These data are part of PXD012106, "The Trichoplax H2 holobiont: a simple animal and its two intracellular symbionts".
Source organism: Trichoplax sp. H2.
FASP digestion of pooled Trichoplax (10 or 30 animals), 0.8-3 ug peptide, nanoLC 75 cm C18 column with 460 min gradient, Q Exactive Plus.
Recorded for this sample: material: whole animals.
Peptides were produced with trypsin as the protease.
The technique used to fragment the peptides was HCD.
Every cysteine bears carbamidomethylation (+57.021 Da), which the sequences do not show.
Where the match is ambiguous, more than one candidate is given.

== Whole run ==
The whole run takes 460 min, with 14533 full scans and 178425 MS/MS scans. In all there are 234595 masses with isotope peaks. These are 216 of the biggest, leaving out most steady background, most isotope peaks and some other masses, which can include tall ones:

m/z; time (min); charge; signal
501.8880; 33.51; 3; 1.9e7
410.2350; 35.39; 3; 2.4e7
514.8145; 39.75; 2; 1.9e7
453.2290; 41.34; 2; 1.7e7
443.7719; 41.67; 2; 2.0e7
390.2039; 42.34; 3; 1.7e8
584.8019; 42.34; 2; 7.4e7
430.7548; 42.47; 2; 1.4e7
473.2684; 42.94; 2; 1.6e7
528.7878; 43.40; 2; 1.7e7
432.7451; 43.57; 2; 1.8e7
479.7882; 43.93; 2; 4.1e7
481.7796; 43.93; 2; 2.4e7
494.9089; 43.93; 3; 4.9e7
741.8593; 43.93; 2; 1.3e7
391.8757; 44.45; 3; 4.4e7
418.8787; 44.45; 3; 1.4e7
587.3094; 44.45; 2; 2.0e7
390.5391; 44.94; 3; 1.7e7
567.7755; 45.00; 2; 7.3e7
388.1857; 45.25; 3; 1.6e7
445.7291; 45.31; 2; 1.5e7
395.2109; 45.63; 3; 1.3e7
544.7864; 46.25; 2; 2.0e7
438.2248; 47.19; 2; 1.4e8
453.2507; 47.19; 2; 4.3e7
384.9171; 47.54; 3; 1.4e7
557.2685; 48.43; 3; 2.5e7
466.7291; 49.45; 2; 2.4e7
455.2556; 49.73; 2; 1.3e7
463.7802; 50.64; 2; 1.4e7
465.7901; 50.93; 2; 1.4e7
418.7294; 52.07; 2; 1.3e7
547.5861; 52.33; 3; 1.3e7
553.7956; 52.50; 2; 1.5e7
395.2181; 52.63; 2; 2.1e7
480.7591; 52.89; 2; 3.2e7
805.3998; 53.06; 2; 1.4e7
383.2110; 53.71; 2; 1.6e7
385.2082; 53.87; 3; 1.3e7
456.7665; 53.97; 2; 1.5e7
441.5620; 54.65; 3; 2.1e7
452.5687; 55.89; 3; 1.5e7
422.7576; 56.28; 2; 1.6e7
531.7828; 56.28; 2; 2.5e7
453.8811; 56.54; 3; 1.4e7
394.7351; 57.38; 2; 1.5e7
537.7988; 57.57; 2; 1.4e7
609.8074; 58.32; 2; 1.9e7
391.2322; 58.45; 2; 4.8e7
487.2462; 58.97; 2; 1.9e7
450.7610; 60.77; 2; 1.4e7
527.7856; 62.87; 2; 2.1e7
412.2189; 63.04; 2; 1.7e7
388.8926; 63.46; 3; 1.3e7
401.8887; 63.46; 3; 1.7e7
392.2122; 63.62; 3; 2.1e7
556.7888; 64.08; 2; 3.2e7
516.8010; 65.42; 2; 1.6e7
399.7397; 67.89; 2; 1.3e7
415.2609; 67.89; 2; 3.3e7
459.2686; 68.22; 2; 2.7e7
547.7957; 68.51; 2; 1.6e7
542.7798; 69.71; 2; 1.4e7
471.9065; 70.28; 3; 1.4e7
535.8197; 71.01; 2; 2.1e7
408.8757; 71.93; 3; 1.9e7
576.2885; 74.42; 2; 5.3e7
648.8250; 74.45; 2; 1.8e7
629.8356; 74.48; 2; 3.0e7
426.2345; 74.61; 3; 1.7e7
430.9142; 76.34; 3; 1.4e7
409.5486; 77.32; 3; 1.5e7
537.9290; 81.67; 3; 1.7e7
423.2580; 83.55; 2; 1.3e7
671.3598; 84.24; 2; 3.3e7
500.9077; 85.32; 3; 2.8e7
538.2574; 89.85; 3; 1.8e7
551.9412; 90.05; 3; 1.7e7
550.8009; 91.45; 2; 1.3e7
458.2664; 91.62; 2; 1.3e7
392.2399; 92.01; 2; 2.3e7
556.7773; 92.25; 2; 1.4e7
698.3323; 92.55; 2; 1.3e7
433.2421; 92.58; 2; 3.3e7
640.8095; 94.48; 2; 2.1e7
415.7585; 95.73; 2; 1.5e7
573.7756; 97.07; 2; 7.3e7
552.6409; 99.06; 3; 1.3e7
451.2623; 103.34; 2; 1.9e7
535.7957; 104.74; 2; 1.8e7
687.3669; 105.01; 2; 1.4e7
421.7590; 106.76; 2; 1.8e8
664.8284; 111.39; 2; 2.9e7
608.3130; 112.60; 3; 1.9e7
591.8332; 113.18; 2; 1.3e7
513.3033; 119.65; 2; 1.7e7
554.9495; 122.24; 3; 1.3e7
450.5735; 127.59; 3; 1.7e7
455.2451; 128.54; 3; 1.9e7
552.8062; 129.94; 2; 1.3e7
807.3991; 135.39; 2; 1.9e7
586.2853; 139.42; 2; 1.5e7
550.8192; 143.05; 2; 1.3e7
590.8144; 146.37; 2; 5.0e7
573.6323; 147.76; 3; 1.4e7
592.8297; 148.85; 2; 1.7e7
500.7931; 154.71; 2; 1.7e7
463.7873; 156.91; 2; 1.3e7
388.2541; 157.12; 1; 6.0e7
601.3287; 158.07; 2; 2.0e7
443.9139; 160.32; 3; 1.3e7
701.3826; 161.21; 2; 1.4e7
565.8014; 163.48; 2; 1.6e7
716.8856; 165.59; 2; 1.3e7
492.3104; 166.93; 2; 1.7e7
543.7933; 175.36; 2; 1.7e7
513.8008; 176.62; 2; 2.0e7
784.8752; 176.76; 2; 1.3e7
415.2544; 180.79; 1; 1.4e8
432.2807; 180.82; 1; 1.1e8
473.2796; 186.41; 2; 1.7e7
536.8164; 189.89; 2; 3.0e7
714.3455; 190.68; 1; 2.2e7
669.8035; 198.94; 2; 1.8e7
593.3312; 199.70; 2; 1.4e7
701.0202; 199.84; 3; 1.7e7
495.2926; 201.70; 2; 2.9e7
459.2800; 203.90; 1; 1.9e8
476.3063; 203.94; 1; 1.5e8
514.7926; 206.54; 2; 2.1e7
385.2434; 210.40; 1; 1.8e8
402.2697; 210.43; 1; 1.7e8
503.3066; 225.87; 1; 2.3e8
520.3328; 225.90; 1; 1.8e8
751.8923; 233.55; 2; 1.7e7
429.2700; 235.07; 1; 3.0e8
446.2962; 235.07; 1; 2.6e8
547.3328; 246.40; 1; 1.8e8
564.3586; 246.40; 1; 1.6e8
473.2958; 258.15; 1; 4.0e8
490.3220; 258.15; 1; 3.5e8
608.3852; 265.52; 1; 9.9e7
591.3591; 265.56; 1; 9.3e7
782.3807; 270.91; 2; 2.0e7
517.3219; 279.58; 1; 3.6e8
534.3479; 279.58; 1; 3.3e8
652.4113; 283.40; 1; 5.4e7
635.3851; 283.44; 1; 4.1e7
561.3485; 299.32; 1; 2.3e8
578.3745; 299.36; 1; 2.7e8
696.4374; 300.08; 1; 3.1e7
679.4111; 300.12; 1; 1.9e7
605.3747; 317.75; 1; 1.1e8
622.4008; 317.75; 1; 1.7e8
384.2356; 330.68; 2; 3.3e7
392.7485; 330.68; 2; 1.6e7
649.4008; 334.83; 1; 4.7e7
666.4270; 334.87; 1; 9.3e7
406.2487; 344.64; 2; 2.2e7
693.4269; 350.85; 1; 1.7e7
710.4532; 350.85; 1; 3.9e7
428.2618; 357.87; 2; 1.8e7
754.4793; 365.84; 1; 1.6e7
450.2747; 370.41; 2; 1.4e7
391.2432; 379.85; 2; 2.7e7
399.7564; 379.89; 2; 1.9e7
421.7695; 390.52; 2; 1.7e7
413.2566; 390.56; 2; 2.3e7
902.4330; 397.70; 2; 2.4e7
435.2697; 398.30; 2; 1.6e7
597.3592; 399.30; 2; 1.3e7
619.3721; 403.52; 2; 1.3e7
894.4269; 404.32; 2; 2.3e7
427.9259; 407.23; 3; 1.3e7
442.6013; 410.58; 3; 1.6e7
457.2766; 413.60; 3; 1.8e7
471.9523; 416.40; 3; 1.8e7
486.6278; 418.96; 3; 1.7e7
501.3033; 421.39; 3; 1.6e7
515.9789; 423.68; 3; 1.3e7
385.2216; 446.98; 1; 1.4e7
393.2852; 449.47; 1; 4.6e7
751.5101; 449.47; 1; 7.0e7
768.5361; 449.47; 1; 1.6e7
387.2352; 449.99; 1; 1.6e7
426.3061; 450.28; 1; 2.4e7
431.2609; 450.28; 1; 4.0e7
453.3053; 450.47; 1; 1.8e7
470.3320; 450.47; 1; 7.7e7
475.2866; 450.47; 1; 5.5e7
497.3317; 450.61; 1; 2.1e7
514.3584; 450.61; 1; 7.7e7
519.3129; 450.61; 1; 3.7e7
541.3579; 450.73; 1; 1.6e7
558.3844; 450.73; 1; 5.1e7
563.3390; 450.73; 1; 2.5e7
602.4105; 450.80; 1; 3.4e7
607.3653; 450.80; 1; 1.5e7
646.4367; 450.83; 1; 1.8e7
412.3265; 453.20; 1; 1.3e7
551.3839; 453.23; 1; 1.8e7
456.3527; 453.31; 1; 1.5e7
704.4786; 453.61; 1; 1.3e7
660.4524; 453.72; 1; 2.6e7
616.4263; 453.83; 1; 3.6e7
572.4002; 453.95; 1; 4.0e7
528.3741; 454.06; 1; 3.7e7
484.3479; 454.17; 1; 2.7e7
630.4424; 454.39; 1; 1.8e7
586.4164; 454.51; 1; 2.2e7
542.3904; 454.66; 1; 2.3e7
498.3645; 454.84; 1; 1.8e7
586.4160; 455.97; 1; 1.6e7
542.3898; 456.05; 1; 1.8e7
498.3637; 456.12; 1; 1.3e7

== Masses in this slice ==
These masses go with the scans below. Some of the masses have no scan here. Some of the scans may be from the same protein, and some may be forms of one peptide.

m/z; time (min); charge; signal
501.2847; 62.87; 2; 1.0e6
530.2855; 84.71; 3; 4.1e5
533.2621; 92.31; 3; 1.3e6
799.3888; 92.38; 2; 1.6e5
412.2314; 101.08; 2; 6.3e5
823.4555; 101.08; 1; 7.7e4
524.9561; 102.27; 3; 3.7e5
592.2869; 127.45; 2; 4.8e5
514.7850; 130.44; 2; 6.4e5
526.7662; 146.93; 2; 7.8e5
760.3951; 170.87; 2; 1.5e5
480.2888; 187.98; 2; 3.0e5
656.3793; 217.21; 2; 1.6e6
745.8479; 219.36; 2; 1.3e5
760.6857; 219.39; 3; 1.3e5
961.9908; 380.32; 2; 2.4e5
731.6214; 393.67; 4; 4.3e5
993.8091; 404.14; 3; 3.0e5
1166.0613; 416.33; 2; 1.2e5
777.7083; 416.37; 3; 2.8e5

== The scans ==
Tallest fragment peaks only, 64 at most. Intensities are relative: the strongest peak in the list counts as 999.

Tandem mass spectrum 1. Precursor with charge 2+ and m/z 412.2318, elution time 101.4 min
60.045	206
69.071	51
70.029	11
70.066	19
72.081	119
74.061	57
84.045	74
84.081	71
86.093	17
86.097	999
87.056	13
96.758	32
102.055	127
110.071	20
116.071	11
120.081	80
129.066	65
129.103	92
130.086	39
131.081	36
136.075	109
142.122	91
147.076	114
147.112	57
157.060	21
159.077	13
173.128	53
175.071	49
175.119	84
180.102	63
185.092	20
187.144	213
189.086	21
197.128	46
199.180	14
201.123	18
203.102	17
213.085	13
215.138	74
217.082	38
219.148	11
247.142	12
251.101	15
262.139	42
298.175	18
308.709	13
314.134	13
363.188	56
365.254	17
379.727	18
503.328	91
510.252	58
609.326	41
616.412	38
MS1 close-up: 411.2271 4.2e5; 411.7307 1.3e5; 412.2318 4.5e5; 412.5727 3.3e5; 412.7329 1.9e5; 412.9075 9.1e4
Proposed sequence: ITVFTDK
Estimated confidence: 95%
From: ATP-citrate synthase (TRIADDRAFT_22398, B3RQH9, Trichoplax adhaerens)
Ion assignments: 72.081: immonium V, 74.061: immonium T, 84.081: immonium K-17, 86.097: immonium L/I, 120.081: immonium F, 129.103: y1-18, 130.086: y1-17, 147.112: y1, 173.128: internal TV-28, 187.144: a2, 189.086: internal TD-28, 197.128: b2-18, 201.123: internal TV, 215.138: b2, 217.082: internal TD, 219.148: internal VF-28, 247.142: internal VF, 262.139: y2, 363.188: y3, 510.252: y4, 609.326: y5

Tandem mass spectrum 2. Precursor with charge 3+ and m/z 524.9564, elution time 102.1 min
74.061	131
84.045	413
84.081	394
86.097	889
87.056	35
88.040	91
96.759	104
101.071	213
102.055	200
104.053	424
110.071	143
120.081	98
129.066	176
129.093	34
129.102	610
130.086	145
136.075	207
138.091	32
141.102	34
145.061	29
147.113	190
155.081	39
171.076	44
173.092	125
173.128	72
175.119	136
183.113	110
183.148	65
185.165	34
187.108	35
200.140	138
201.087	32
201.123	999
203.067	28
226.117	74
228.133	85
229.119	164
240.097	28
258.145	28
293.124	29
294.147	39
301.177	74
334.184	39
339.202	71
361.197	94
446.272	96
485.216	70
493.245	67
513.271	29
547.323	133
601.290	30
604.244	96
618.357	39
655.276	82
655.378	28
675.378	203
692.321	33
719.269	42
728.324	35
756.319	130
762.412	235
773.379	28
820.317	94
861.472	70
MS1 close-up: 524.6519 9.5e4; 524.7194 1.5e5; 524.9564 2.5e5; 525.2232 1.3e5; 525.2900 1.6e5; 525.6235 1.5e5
Proposed sequence: MNKPIQVSGATGTLR
Estimated confidence: 99%
From: ATP-citrate synthase (TRIADDRAFT_22398, B3RQH9, Trichoplax adhaerens)
Ion assignments: 74.061: immonium T, 84.045: immonium Q-17, 84.081: immonium K-17, 86.097: immonium L/I, 87.056: immonium N, 101.071: immonium Q, 104.053: immonium M, 175.119: y1, 339.202: internal PIQ, 446.272: y4, 547.323: y5, 618.357: y6, 655.378: y13-18^2, 675.378: y7, 762.412: y8, 861.472: y9

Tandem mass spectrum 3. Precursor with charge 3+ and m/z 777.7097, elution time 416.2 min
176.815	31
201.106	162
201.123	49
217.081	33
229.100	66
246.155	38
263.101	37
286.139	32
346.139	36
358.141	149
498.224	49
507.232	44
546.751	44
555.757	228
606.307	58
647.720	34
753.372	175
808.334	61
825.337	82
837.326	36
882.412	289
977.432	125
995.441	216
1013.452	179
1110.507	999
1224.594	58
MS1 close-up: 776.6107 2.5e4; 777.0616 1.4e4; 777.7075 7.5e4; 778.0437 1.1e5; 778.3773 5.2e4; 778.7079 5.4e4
Proposed sequence: QFSEAFDLGLLPMEFVNSMR
Estimated confidence: 90%
From: ATP-citrate synthase (TRIADDRAFT_22398, B3RQH9, Trichoplax adhaerens)
Ion assignments: 201.106: internal PM-28, 217.081: internal SE, 229.100: internal PM, 263.101: internal FD, 286.139: internal DLG, 346.139: b3-17, 358.141: internal PME, 498.224: y8-18^2, 507.232: y4, 546.751: y9-18^2, 555.757: y9^2, 606.307: y5, 753.372: y6, 825.337: b7, 882.412: y7, 977.432: b9-18, 995.441: b9, 1013.452: y8, 1110.507: y9

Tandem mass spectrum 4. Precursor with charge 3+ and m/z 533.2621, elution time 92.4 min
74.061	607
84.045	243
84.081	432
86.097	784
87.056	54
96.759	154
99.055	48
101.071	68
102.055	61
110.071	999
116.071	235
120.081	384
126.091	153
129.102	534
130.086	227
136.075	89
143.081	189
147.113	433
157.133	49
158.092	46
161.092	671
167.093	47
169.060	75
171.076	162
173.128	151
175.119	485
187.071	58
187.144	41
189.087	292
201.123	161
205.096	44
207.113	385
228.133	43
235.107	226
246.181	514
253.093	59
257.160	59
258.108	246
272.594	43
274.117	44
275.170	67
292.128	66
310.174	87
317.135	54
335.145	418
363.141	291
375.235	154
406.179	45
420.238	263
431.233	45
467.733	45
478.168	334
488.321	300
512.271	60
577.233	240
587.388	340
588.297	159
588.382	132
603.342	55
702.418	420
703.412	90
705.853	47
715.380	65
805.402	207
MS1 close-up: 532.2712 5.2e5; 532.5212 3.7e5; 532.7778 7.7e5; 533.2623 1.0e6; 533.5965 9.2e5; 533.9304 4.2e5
Proposed sequence: TSSFGEALSDNKDVK
Estimated confidence: 90%
From: ATP-citrate synthase (TRIADDRAFT_22398, B3RQH9, Trichoplax adhaerens)
Ion assignments: 74.061: y1^2, 84.045: immonium E-18, 84.081: immonium K-17, 86.097: immonium L/I, 87.056: immonium N, 102.055: immonium E, 120.081: immonium F, 129.102: y1-18, 130.086: y1-17, 147.113: y1, 161.092: a2, 171.076: b2-18, 189.087: b2, 246.181: y2, 258.108: b3-18, 274.117: internal SFG-18, 292.128: internal SFG, 588.297: y11^2, 603.342: y5, 805.402: y7

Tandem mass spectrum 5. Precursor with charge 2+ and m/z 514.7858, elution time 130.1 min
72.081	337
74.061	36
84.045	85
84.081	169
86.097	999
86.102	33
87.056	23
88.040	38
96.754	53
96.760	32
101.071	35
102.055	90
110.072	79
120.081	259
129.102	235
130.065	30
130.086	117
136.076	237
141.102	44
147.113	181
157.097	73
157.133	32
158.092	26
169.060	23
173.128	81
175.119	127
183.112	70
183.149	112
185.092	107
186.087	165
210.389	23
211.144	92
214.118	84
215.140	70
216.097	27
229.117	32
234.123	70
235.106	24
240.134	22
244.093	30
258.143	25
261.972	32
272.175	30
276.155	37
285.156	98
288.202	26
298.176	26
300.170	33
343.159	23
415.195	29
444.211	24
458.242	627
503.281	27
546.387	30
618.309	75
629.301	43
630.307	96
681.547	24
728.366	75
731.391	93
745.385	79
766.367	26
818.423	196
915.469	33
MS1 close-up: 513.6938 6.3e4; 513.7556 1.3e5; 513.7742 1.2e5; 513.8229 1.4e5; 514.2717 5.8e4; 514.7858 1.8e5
Proposed sequence: LPSIDQVEK
Estimated confidence: 99%
From: ATP-citrate synthase (TRIADDRAFT_22398, B3RQH9, Trichoplax adhaerens)
Ion assignments: 72.081: immonium V, 84.045: immonium E-18, 84.081: immonium K-17, 86.097: immonium L/I, 88.040: immonium D, 101.071: immonium Q, 102.055: immonium E, 129.102: y1-18, 130.086: y1-17, 147.113: y1, 157.097: internal PS-28, 183.149: a2, 185.092: internal PS, 211.144: b2, 216.097: internal DQ-28, 229.117: internal ID, 244.093: internal DQ, 258.143: y2-18, 276.155: y2, 298.176: b3, 343.159: internal DQV, 444.211: internal SIDQ, 458.242: y8^2, 503.281: y4, 618.309: y5, 731.391: y6, 818.423: y7, 915.469: y8

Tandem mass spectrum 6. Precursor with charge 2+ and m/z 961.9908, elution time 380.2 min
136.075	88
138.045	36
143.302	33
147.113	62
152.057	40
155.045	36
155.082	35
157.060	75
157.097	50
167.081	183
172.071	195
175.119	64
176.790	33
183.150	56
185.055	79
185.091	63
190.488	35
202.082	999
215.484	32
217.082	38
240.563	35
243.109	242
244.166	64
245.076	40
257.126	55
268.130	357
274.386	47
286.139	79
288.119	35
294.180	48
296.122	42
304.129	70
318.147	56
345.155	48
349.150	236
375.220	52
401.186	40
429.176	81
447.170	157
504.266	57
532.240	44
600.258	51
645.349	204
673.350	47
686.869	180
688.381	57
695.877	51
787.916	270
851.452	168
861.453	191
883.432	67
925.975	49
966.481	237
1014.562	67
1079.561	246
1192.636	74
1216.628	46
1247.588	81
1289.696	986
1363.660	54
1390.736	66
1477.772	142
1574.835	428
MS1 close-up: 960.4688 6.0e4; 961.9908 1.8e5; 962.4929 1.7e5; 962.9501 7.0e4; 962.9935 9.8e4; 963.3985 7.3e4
Proposed sequence: SNFPSTPLLDYAIEVEK
Estimated confidence: 99%
From: ATP-citrate synthase (TRIADDRAFT_22398, B3RQH9, Trichoplax adhaerens)
Ion assignments: 136.075: immonium Y, 147.113: y1, 157.097: internal PS-28, 167.081: internal PS-18, 185.055: b2-17, 185.091: internal PS, 202.082: b2, 268.130: internal PST-18, 286.139: internal PST, 349.150: b3, 375.220: y3, 429.176: b4-17, 504.266: y4, 645.349: y11^2, 673.350: internal PLLDYA, 686.869: y12-18^2, 688.381: y6, 695.877: y12^2, 787.916: y14^2, 851.452: y7, 861.453: y15^2, 966.481: y8, 1079.561: y9, 1192.636: y10, 1289.696: y11, 1390.736: y12, 1477.772: y13, 1574.835: y14

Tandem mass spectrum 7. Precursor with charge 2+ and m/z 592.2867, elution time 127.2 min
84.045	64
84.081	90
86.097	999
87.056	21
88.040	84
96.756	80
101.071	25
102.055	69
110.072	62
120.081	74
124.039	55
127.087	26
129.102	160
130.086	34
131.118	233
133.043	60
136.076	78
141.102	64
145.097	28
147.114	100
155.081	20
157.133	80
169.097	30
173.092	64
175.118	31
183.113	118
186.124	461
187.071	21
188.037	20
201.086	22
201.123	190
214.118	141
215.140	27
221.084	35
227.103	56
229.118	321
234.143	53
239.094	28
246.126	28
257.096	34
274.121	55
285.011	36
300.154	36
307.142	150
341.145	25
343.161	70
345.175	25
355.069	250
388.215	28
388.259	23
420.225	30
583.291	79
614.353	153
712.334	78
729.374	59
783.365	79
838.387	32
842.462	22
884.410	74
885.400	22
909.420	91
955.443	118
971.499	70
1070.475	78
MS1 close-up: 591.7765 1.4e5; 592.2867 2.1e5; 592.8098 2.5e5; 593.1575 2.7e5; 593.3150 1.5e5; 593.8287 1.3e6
Proposed sequence: IDATAEYLCK
Estimated confidence: 99%
From: ATP-citrate synthase (TRIADDRAFT_22398, B3RQH9, Trichoplax adhaerens)
Ion assignments: 84.045: immonium E-18, 84.081: immonium K-17, 86.097: immonium L/I, 88.040: immonium D, 102.055: immonium E, 129.102: y1-18, 130.086: y1-17, 133.043: immonium C(cam), 136.076: immonium Y, 145.097: internal AT-28, 147.114: y1, 155.081: internal AT-18, 173.092: internal AT, 187.071: internal DA, 201.086: internal AE, 201.123: a2, 229.118: b2, 246.126: internal LC-28, 274.121: internal LC, 300.154: b3, 307.142: y2, 420.225: y3, 583.291: y4, 712.334: y5, 783.365: y6, 884.410: y7, 955.443: y8, 1070.475: y9

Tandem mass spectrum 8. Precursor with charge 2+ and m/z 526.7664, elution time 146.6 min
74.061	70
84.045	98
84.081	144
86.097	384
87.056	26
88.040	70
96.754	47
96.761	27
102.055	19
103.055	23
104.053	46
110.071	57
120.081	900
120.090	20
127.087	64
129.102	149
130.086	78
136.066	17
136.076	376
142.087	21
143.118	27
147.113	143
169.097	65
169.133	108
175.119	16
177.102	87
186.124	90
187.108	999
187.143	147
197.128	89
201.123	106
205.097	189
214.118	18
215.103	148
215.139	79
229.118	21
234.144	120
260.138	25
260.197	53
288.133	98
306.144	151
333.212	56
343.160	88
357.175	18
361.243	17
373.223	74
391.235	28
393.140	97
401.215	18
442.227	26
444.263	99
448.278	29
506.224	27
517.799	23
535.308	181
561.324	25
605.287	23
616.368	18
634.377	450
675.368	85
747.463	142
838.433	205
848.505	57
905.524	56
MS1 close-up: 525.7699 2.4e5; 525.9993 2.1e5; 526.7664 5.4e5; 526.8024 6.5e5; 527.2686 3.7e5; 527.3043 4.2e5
Proposed sequence: DVYNDLVSK
Estimated confidence: 99%
From: ATP-citrate synthase (TRIADDRAFT_22398, B3RQH9, Trichoplax adhaerens)
Ion assignments: 84.081: immonium K-17, 86.097: immonium L/I, 87.056: immonium N, 88.040: a1, 129.102: y1-18, 130.086: y1-17, 136.076: immonium Y, 147.113: y1, 187.108: a2, 215.103: b2, 215.139: y4-17^2, 234.144: y2, 333.212: y3, 343.160: internal NDL, 393.140: internal YND, 442.227: internal NDLV, 506.224: internal YNDL, 561.324: y5, 675.368: y6, 838.433: y7
Probable second peptide in the scan: FGTIVSSTIK, charge 2, m/z 526.80; its peaks: 205.097: b2, 260.197: y2, 306.144: b3, 361.243: y3, 448.278: y4, 535.308: y5, 634.377: y6, 747.463: y7, 848.505: y8, 905.524: y9

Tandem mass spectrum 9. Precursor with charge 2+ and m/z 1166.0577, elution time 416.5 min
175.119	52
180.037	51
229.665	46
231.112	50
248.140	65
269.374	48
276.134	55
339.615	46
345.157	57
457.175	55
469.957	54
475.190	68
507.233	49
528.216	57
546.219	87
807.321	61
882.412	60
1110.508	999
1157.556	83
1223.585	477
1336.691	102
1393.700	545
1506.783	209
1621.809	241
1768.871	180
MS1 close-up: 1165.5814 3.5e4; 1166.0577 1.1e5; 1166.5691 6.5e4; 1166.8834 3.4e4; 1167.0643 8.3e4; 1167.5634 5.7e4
The same neutral mass as scan 3, in a different charge state and at about the same time. Shared peaks include that scan's y4, y7 and y9.
Proposed sequence: QFSEAFDLGLLPMEFVNSMR
Estimated confidence: 99%
From: ATP-citrate synthase (TRIADDRAFT_22398, B3RQH9, Trichoplax adhaerens)
Ion assignments: 175.119: y1, 248.140: a2, 276.134: b2, 345.157: b3-18, 507.233: y4, 546.219: b5-17, 882.412: y7, 1110.508: y9, 1157.556: prec-17^2, 1223.585: y10, 1336.691: y11, 1393.700: y12, 1506.783: y13, 1621.809: y14, 1768.871: y15

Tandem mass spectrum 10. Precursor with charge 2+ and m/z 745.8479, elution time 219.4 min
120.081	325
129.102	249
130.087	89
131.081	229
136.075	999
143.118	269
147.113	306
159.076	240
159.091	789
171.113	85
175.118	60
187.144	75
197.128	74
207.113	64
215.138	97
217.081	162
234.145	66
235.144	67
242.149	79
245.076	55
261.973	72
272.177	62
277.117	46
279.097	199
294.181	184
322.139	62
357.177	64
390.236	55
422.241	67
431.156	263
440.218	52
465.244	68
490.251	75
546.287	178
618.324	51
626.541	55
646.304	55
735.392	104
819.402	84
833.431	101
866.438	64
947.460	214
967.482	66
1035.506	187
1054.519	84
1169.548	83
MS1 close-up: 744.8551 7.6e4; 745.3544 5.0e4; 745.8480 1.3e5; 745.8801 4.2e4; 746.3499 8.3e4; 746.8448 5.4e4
Proposed sequence: SAYDSTMEALQFK
Estimated confidence: 99%
From: ATP-citrate synthase (TRIADDRAFT_22398, B3RQH9, Trichoplax adhaerens)
Ion assignments: 120.081: immonium F, 129.102: y1-18, 130.087: y1-17, 131.081: a2, 136.075: immonium Y, 147.113: y1, 159.076: b2, 242.149: internal LQ, 279.097: internal YD, 294.181: y2, 322.139: b3, 422.241: y3, 866.438: y7, 967.482: y8, 1054.519: y9, 1169.548: y10

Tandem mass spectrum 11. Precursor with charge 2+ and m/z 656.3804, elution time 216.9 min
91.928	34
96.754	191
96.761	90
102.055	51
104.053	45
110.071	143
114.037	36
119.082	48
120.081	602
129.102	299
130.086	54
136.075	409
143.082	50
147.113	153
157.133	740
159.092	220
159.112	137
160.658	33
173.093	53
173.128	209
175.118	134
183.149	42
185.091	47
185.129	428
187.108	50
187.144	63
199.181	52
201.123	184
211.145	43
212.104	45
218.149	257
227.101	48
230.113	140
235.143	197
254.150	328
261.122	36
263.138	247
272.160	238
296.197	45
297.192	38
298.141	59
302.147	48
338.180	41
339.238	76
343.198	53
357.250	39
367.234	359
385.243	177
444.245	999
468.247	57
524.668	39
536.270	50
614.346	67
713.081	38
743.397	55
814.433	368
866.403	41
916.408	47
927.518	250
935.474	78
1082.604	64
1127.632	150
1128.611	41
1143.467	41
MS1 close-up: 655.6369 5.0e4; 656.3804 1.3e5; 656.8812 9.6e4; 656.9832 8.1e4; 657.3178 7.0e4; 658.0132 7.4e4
Proposed sequence: AISIIAEGIPEAK
Estimated confidence: 99%
From: ATP-citrate synthase (TRIADDRAFT_22398, B3RQH9, Trichoplax adhaerens)
Ion assignments: 102.055: immonium E, 129.102: y1-18, 130.086: y1-17, 147.113: y1, 157.133: a2, 183.149: internal IP-28, 185.129: b2, 201.123: y2-17, 211.145: internal IP, 218.149: y2, 227.101: internal PE, 254.150: b3-18, 272.160: b3, 298.141: internal PEA, 357.250: a4, 367.234: b4-18, 385.243: b4, 444.245: y4, 614.346: y6, 743.397: y7, 814.433: y8, 927.518: y9, 1127.632: y11

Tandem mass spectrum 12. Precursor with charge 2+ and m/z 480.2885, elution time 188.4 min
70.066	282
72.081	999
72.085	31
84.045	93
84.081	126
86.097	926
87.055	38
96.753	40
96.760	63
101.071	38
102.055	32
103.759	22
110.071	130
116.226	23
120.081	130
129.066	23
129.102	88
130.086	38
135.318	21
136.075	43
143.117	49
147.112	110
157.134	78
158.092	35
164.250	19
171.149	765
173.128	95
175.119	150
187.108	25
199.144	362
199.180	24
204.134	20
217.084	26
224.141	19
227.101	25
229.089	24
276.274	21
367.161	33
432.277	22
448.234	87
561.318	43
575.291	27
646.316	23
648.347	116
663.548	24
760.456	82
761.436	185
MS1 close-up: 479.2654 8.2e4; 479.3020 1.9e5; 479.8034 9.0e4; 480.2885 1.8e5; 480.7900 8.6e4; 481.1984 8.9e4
Proposed sequence: VVLSLICR
Estimated confidence: 99%
From: ATP-citrate synthase (TRIADDRAFT_22398, B3RQH9, Trichoplax adhaerens)
Ion assignments: 72.081: immonium V, 86.097: immonium L/I, 158.092: y1-17, 171.149: a2, 175.119: y1, 199.144: b2, 448.234: y3, 561.318: y4, 648.347: y5, 761.436: y6

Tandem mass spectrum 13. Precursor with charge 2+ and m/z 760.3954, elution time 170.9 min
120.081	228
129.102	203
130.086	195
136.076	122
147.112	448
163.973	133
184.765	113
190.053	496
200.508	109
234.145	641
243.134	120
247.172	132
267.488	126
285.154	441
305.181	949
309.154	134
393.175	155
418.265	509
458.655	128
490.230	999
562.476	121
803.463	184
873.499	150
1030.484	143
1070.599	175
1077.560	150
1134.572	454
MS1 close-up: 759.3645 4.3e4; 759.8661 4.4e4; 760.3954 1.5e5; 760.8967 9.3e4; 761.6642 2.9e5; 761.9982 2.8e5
Proposed sequence: IGNTGGM(ox)LDNIIASK
Estimated confidence: 99%
From: ATP-citrate synthase (TRIADDRAFT_22398, B3RQH9, Trichoplax adhaerens)
Ion assignments: 129.102: y1-18, 130.086: y1-17, 147.112: y1, 234.145: y2, 285.154: b3, 305.181: y3, 418.265: y4, 873.499: y8, 1077.560: y10, 1134.572: y11

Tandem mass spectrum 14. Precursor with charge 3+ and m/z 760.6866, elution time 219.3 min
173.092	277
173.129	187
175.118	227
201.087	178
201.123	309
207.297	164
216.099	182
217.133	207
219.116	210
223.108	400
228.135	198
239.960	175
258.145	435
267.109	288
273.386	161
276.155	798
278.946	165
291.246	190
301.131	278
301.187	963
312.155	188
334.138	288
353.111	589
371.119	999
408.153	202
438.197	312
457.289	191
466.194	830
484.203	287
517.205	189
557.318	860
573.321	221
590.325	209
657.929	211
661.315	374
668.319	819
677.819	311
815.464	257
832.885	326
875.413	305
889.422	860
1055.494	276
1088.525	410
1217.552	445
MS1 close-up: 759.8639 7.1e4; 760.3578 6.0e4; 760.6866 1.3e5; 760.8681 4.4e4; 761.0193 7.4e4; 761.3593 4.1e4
Proposed sequence: EGDSILFYHEGGVDVGNVDEK isolated at M+1
Estimated confidence: 90%
From: ATP-citrate synthase (TRIADDRAFT_22398, B3RQH9, Trichoplax adhaerens)
Ion assignments: 258.145: y2-18, 276.155: y2, 371.119: b4-18, 484.203: b5-18, 661.315: y6, 677.819: y13^2, 832.885: y15^2, 875.413: y8, 889.422: y16^2, 1088.525: y11, 1217.552: y12

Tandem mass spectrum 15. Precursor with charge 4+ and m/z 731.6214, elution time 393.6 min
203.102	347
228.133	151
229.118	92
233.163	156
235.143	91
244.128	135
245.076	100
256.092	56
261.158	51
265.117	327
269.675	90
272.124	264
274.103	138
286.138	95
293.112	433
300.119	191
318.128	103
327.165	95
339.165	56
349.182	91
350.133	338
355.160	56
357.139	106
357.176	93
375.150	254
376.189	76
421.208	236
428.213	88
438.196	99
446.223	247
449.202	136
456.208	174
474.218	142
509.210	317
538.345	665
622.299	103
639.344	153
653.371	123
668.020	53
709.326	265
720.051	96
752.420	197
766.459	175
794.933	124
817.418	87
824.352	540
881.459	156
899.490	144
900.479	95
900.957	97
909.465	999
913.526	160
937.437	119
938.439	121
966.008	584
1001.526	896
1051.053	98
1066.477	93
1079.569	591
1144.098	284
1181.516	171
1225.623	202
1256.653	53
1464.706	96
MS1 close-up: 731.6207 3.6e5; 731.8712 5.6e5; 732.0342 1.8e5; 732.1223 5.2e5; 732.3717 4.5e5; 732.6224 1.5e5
Proposed sequence: TTDGVYEGVAIGGDRYPGTTFIDHILR
Estimated confidence: 99%
From: ATP-citrate synthase (TRIADDRAFT_22398, B3RQH9, Trichoplax adhaerens)
Ion assignments: 203.102: b2, 228.133: internal GVA, 229.118: internal ID, 233.163: internal FI-28, 256.092: internal TDG-18, 261.158: internal FI, 265.117: internal YE-28, 269.675: y4^2, 272.124: internal DGV, 274.103: internal TDG, 286.138: internal EGV, 293.112: internal YE, 300.119: b3-18, 318.128: b3, 350.133: internal YEG, 357.139: b4-18, 357.176: internal EGVA, 375.150: b4, 446.223: a5, 449.202: internal GVYE, 456.208: b5-18, 474.218: b5, 538.345: y4, 653.371: y5, 668.020: y18^3, 720.051: y20^3, 766.459: y6, 794.933: y13^2, 817.418: y22^3, 900.957: y16-17^2, 909.465: y16^2, 913.526: y7, 966.008: y17^2, 1001.526: y18^2, 1051.053: y19^2, 1079.569: y20^2, 1144.098: y21^2, 1225.623: y22^2
Probable second peptide in the scan: DNKPAIIFIDEIDSLCSSR, charge 3, m/z 731.70; its peaks: 349.182: y3, 509.210: y4, 622.299: y5, 639.344: b6, 709.326: y6, 824.352: y7, 937.437: y8, 1066.477: y9, 1256.653: b11

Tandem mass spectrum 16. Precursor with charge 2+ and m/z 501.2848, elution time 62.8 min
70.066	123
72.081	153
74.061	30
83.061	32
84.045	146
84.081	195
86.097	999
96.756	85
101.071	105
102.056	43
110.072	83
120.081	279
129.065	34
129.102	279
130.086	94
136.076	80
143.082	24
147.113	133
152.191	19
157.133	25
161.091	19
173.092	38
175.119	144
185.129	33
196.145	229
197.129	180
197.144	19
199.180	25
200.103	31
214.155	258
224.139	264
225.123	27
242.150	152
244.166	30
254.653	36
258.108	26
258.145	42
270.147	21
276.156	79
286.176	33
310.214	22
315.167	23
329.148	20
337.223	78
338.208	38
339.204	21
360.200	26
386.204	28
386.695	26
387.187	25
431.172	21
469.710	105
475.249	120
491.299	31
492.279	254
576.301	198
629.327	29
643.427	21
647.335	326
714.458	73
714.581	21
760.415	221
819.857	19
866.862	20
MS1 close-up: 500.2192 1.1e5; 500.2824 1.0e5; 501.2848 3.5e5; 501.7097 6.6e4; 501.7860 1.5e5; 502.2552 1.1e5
Proposed sequence: QLIATAQEK
Estimated confidence: 99%
From: ATP-citrate synthase (TRIADDRAFT_22398, B3RQH9, Trichoplax adhaerens)
Ion assignments: 74.061: immonium T, 84.045: immonium E-18, 84.081: immonium K-17, 86.097: immonium L/I, 101.071: a1, 102.056: immonium E, 129.102: y1-18, 130.086: y1-17, 147.113: y1, 157.133: internal IA-28, 173.092: internal AT, 185.129: internal IA, 200.103: internal AQ, 214.155: a2, 224.139: b2-18, 225.123: b2-17, 242.150: b2, 258.108: internal QE, 258.145: y2-18, 276.156: y2, 286.176: internal IAT, 315.167: y6-18^2, 329.148: internal AQE, 337.223: b3-18, 338.208: b3-17, 386.204: y3-18, 387.187: y3-17, 475.249: y4, 492.279: prec-18^2, 576.301: y5, 629.327: y6-18, 647.335: y6, 760.415: y7

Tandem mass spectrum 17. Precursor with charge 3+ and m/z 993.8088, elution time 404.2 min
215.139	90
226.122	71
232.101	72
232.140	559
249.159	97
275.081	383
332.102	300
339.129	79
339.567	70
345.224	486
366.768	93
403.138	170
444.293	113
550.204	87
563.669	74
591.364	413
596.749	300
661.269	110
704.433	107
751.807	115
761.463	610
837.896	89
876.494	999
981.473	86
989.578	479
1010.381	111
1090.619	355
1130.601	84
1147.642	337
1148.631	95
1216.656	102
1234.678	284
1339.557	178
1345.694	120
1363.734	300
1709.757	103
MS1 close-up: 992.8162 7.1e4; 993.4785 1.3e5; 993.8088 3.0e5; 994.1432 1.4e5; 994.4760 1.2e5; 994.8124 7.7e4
Proposed sequence: NCGAFTTEEVTEYIESGTLN(deam)GIFVLGR isolated at M+1
Estimated confidence: 90%
From: ATP-citrate synthase (TRIADDRAFT_22398, B3RQH9, Trichoplax adhaerens)
Ion assignments: 215.139: internal TL, 232.140: y2, 275.081: b2, 332.102: b3, 345.224: y3, 403.138: b4, 444.293: y4, 550.204: b5, 591.364: y5, 704.433: y6, 761.463: y7, 876.494: y8, 989.578: y9, 1010.381: b9, 1090.619: y10, 1130.601: y11-17, 1147.642: y11, 1216.656: y12-18, 1234.678: y12, 1339.557: b12, 1345.694: y13-18, 1363.734: y13

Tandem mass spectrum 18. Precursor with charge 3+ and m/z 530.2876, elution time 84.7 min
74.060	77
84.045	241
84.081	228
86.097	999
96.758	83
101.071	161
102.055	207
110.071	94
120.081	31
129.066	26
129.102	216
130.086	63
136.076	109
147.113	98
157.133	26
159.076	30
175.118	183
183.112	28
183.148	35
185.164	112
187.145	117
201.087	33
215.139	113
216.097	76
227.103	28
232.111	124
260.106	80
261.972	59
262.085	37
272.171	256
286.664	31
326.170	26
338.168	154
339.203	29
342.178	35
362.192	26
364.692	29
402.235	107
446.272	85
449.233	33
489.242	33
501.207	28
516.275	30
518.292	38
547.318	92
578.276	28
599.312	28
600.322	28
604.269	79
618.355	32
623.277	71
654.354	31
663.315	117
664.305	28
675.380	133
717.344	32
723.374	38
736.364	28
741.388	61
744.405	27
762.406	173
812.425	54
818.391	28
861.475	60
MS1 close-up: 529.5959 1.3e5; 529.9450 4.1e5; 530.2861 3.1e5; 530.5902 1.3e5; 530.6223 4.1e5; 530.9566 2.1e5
Relative to scan 2, this peptide measures about 15.99 Da heavier. Recurring here: that scan's y1, y4, y5, y6, y7, y8 and y9.
Proposed sequence: M(ox)NKPIQVSGATGTLR
Estimated confidence: 99%
From: ATP-citrate synthase (TRIADDRAFT_22398, B3RQH9, Trichoplax adhaerens)
Ion assignments: 74.060: immonium T, 84.045: immonium Q-17, 84.081: immonium K-17, 86.097: immonium L/I, 101.071: immonium Q, 175.118: y1, 216.097: internal SGA, 262.085: b2, 339.203: internal PIQ, 364.692: b6^2, 446.272: y4, 547.318: y5, 600.322: b5, 618.355: y6, 675.380: y7, 744.405: y8-18, 762.406: y8, 861.475: y9

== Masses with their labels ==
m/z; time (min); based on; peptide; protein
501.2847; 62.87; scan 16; QLIATAQEK; ATP-citrate synthase (B3RQH9)
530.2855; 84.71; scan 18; M(ox)NKPIQVSGATGTLR; ATP-citrate synthase (B3RQH9)
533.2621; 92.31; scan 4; TSSFGEALSDNKDVK; ATP-citrate synthase (B3RQH9)
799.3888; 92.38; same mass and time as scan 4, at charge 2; TSSFGEALSDNKDVK; ATP-citrate synthase (B3RQH9)
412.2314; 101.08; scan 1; ITVFTDK; ATP-citrate synthase (B3RQH9)
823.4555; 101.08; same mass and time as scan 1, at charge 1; ITVFTDK; ATP-citrate synthase (B3RQH9)
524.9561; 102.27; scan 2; MNKPIQVSGATGTLR; ATP-citrate synthase (B3RQH9)
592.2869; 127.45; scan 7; IDATAEYLCK; ATP-citrate synthase (B3RQH9)
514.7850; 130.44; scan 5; LPSIDQVEK; ATP-citrate synthase (B3RQH9)
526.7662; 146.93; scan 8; DVYNDLVSK; ATP-citrate synthase (B3RQH9)
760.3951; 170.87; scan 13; IGNTGGM(ox)LDNIIASK; ATP-citrate synthase (B3RQH9)
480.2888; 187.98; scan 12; VVLSLICR; ATP-citrate synthase (B3RQH9)
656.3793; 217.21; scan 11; AISIIAEGIPEAK; ATP-citrate synthase (B3RQH9)
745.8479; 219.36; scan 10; SAYDSTMEALQFK; ATP-citrate synthase (B3RQH9)
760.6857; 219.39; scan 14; EGDSILFYHEGGVDVGNVDEK isolated at M+1; ATP-citrate synthase (B3RQH9)
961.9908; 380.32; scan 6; SNFPSTPLLDYAIEVEK; ATP-citrate synthase (B3RQH9)
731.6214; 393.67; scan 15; TTDGVYEGVAIGGDRYPGTTFIDHILR; ATP-citrate synthase (B3RQH9)
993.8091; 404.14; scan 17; NCGAFTTEEVTEYIESGTLN(deam)GIFVLGR isolated at M+1; ATP-citrate synthase (B3RQH9)
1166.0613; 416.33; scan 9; QFSEAFDLGLLPMEFVNSMR; ATP-citrate synthase (B3RQH9)
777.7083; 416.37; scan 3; QFSEAFDLGLLPMEFVNSMR; ATP-citrate synthase (B3RQH9)

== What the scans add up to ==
- Scans 1, 2, 3, 4, 5, 6, 7, 8, 9, 10, 11, 12, 13, 14, 15, 16, 17 and 18: 16 peptides of ATP-citrate synthase (TRIADDRAFT_22398, B3RQH9, Trichoplax adhaerens). These scans cover residues 87-101, 126-146, 157-165, 219-228, 320-327, 453-467, 476-482, 563-575, 579-591, 594-602, 622-636, 663-689, 785-793, 931-950, 982-998 and 1025-1051 of its 1088 residues.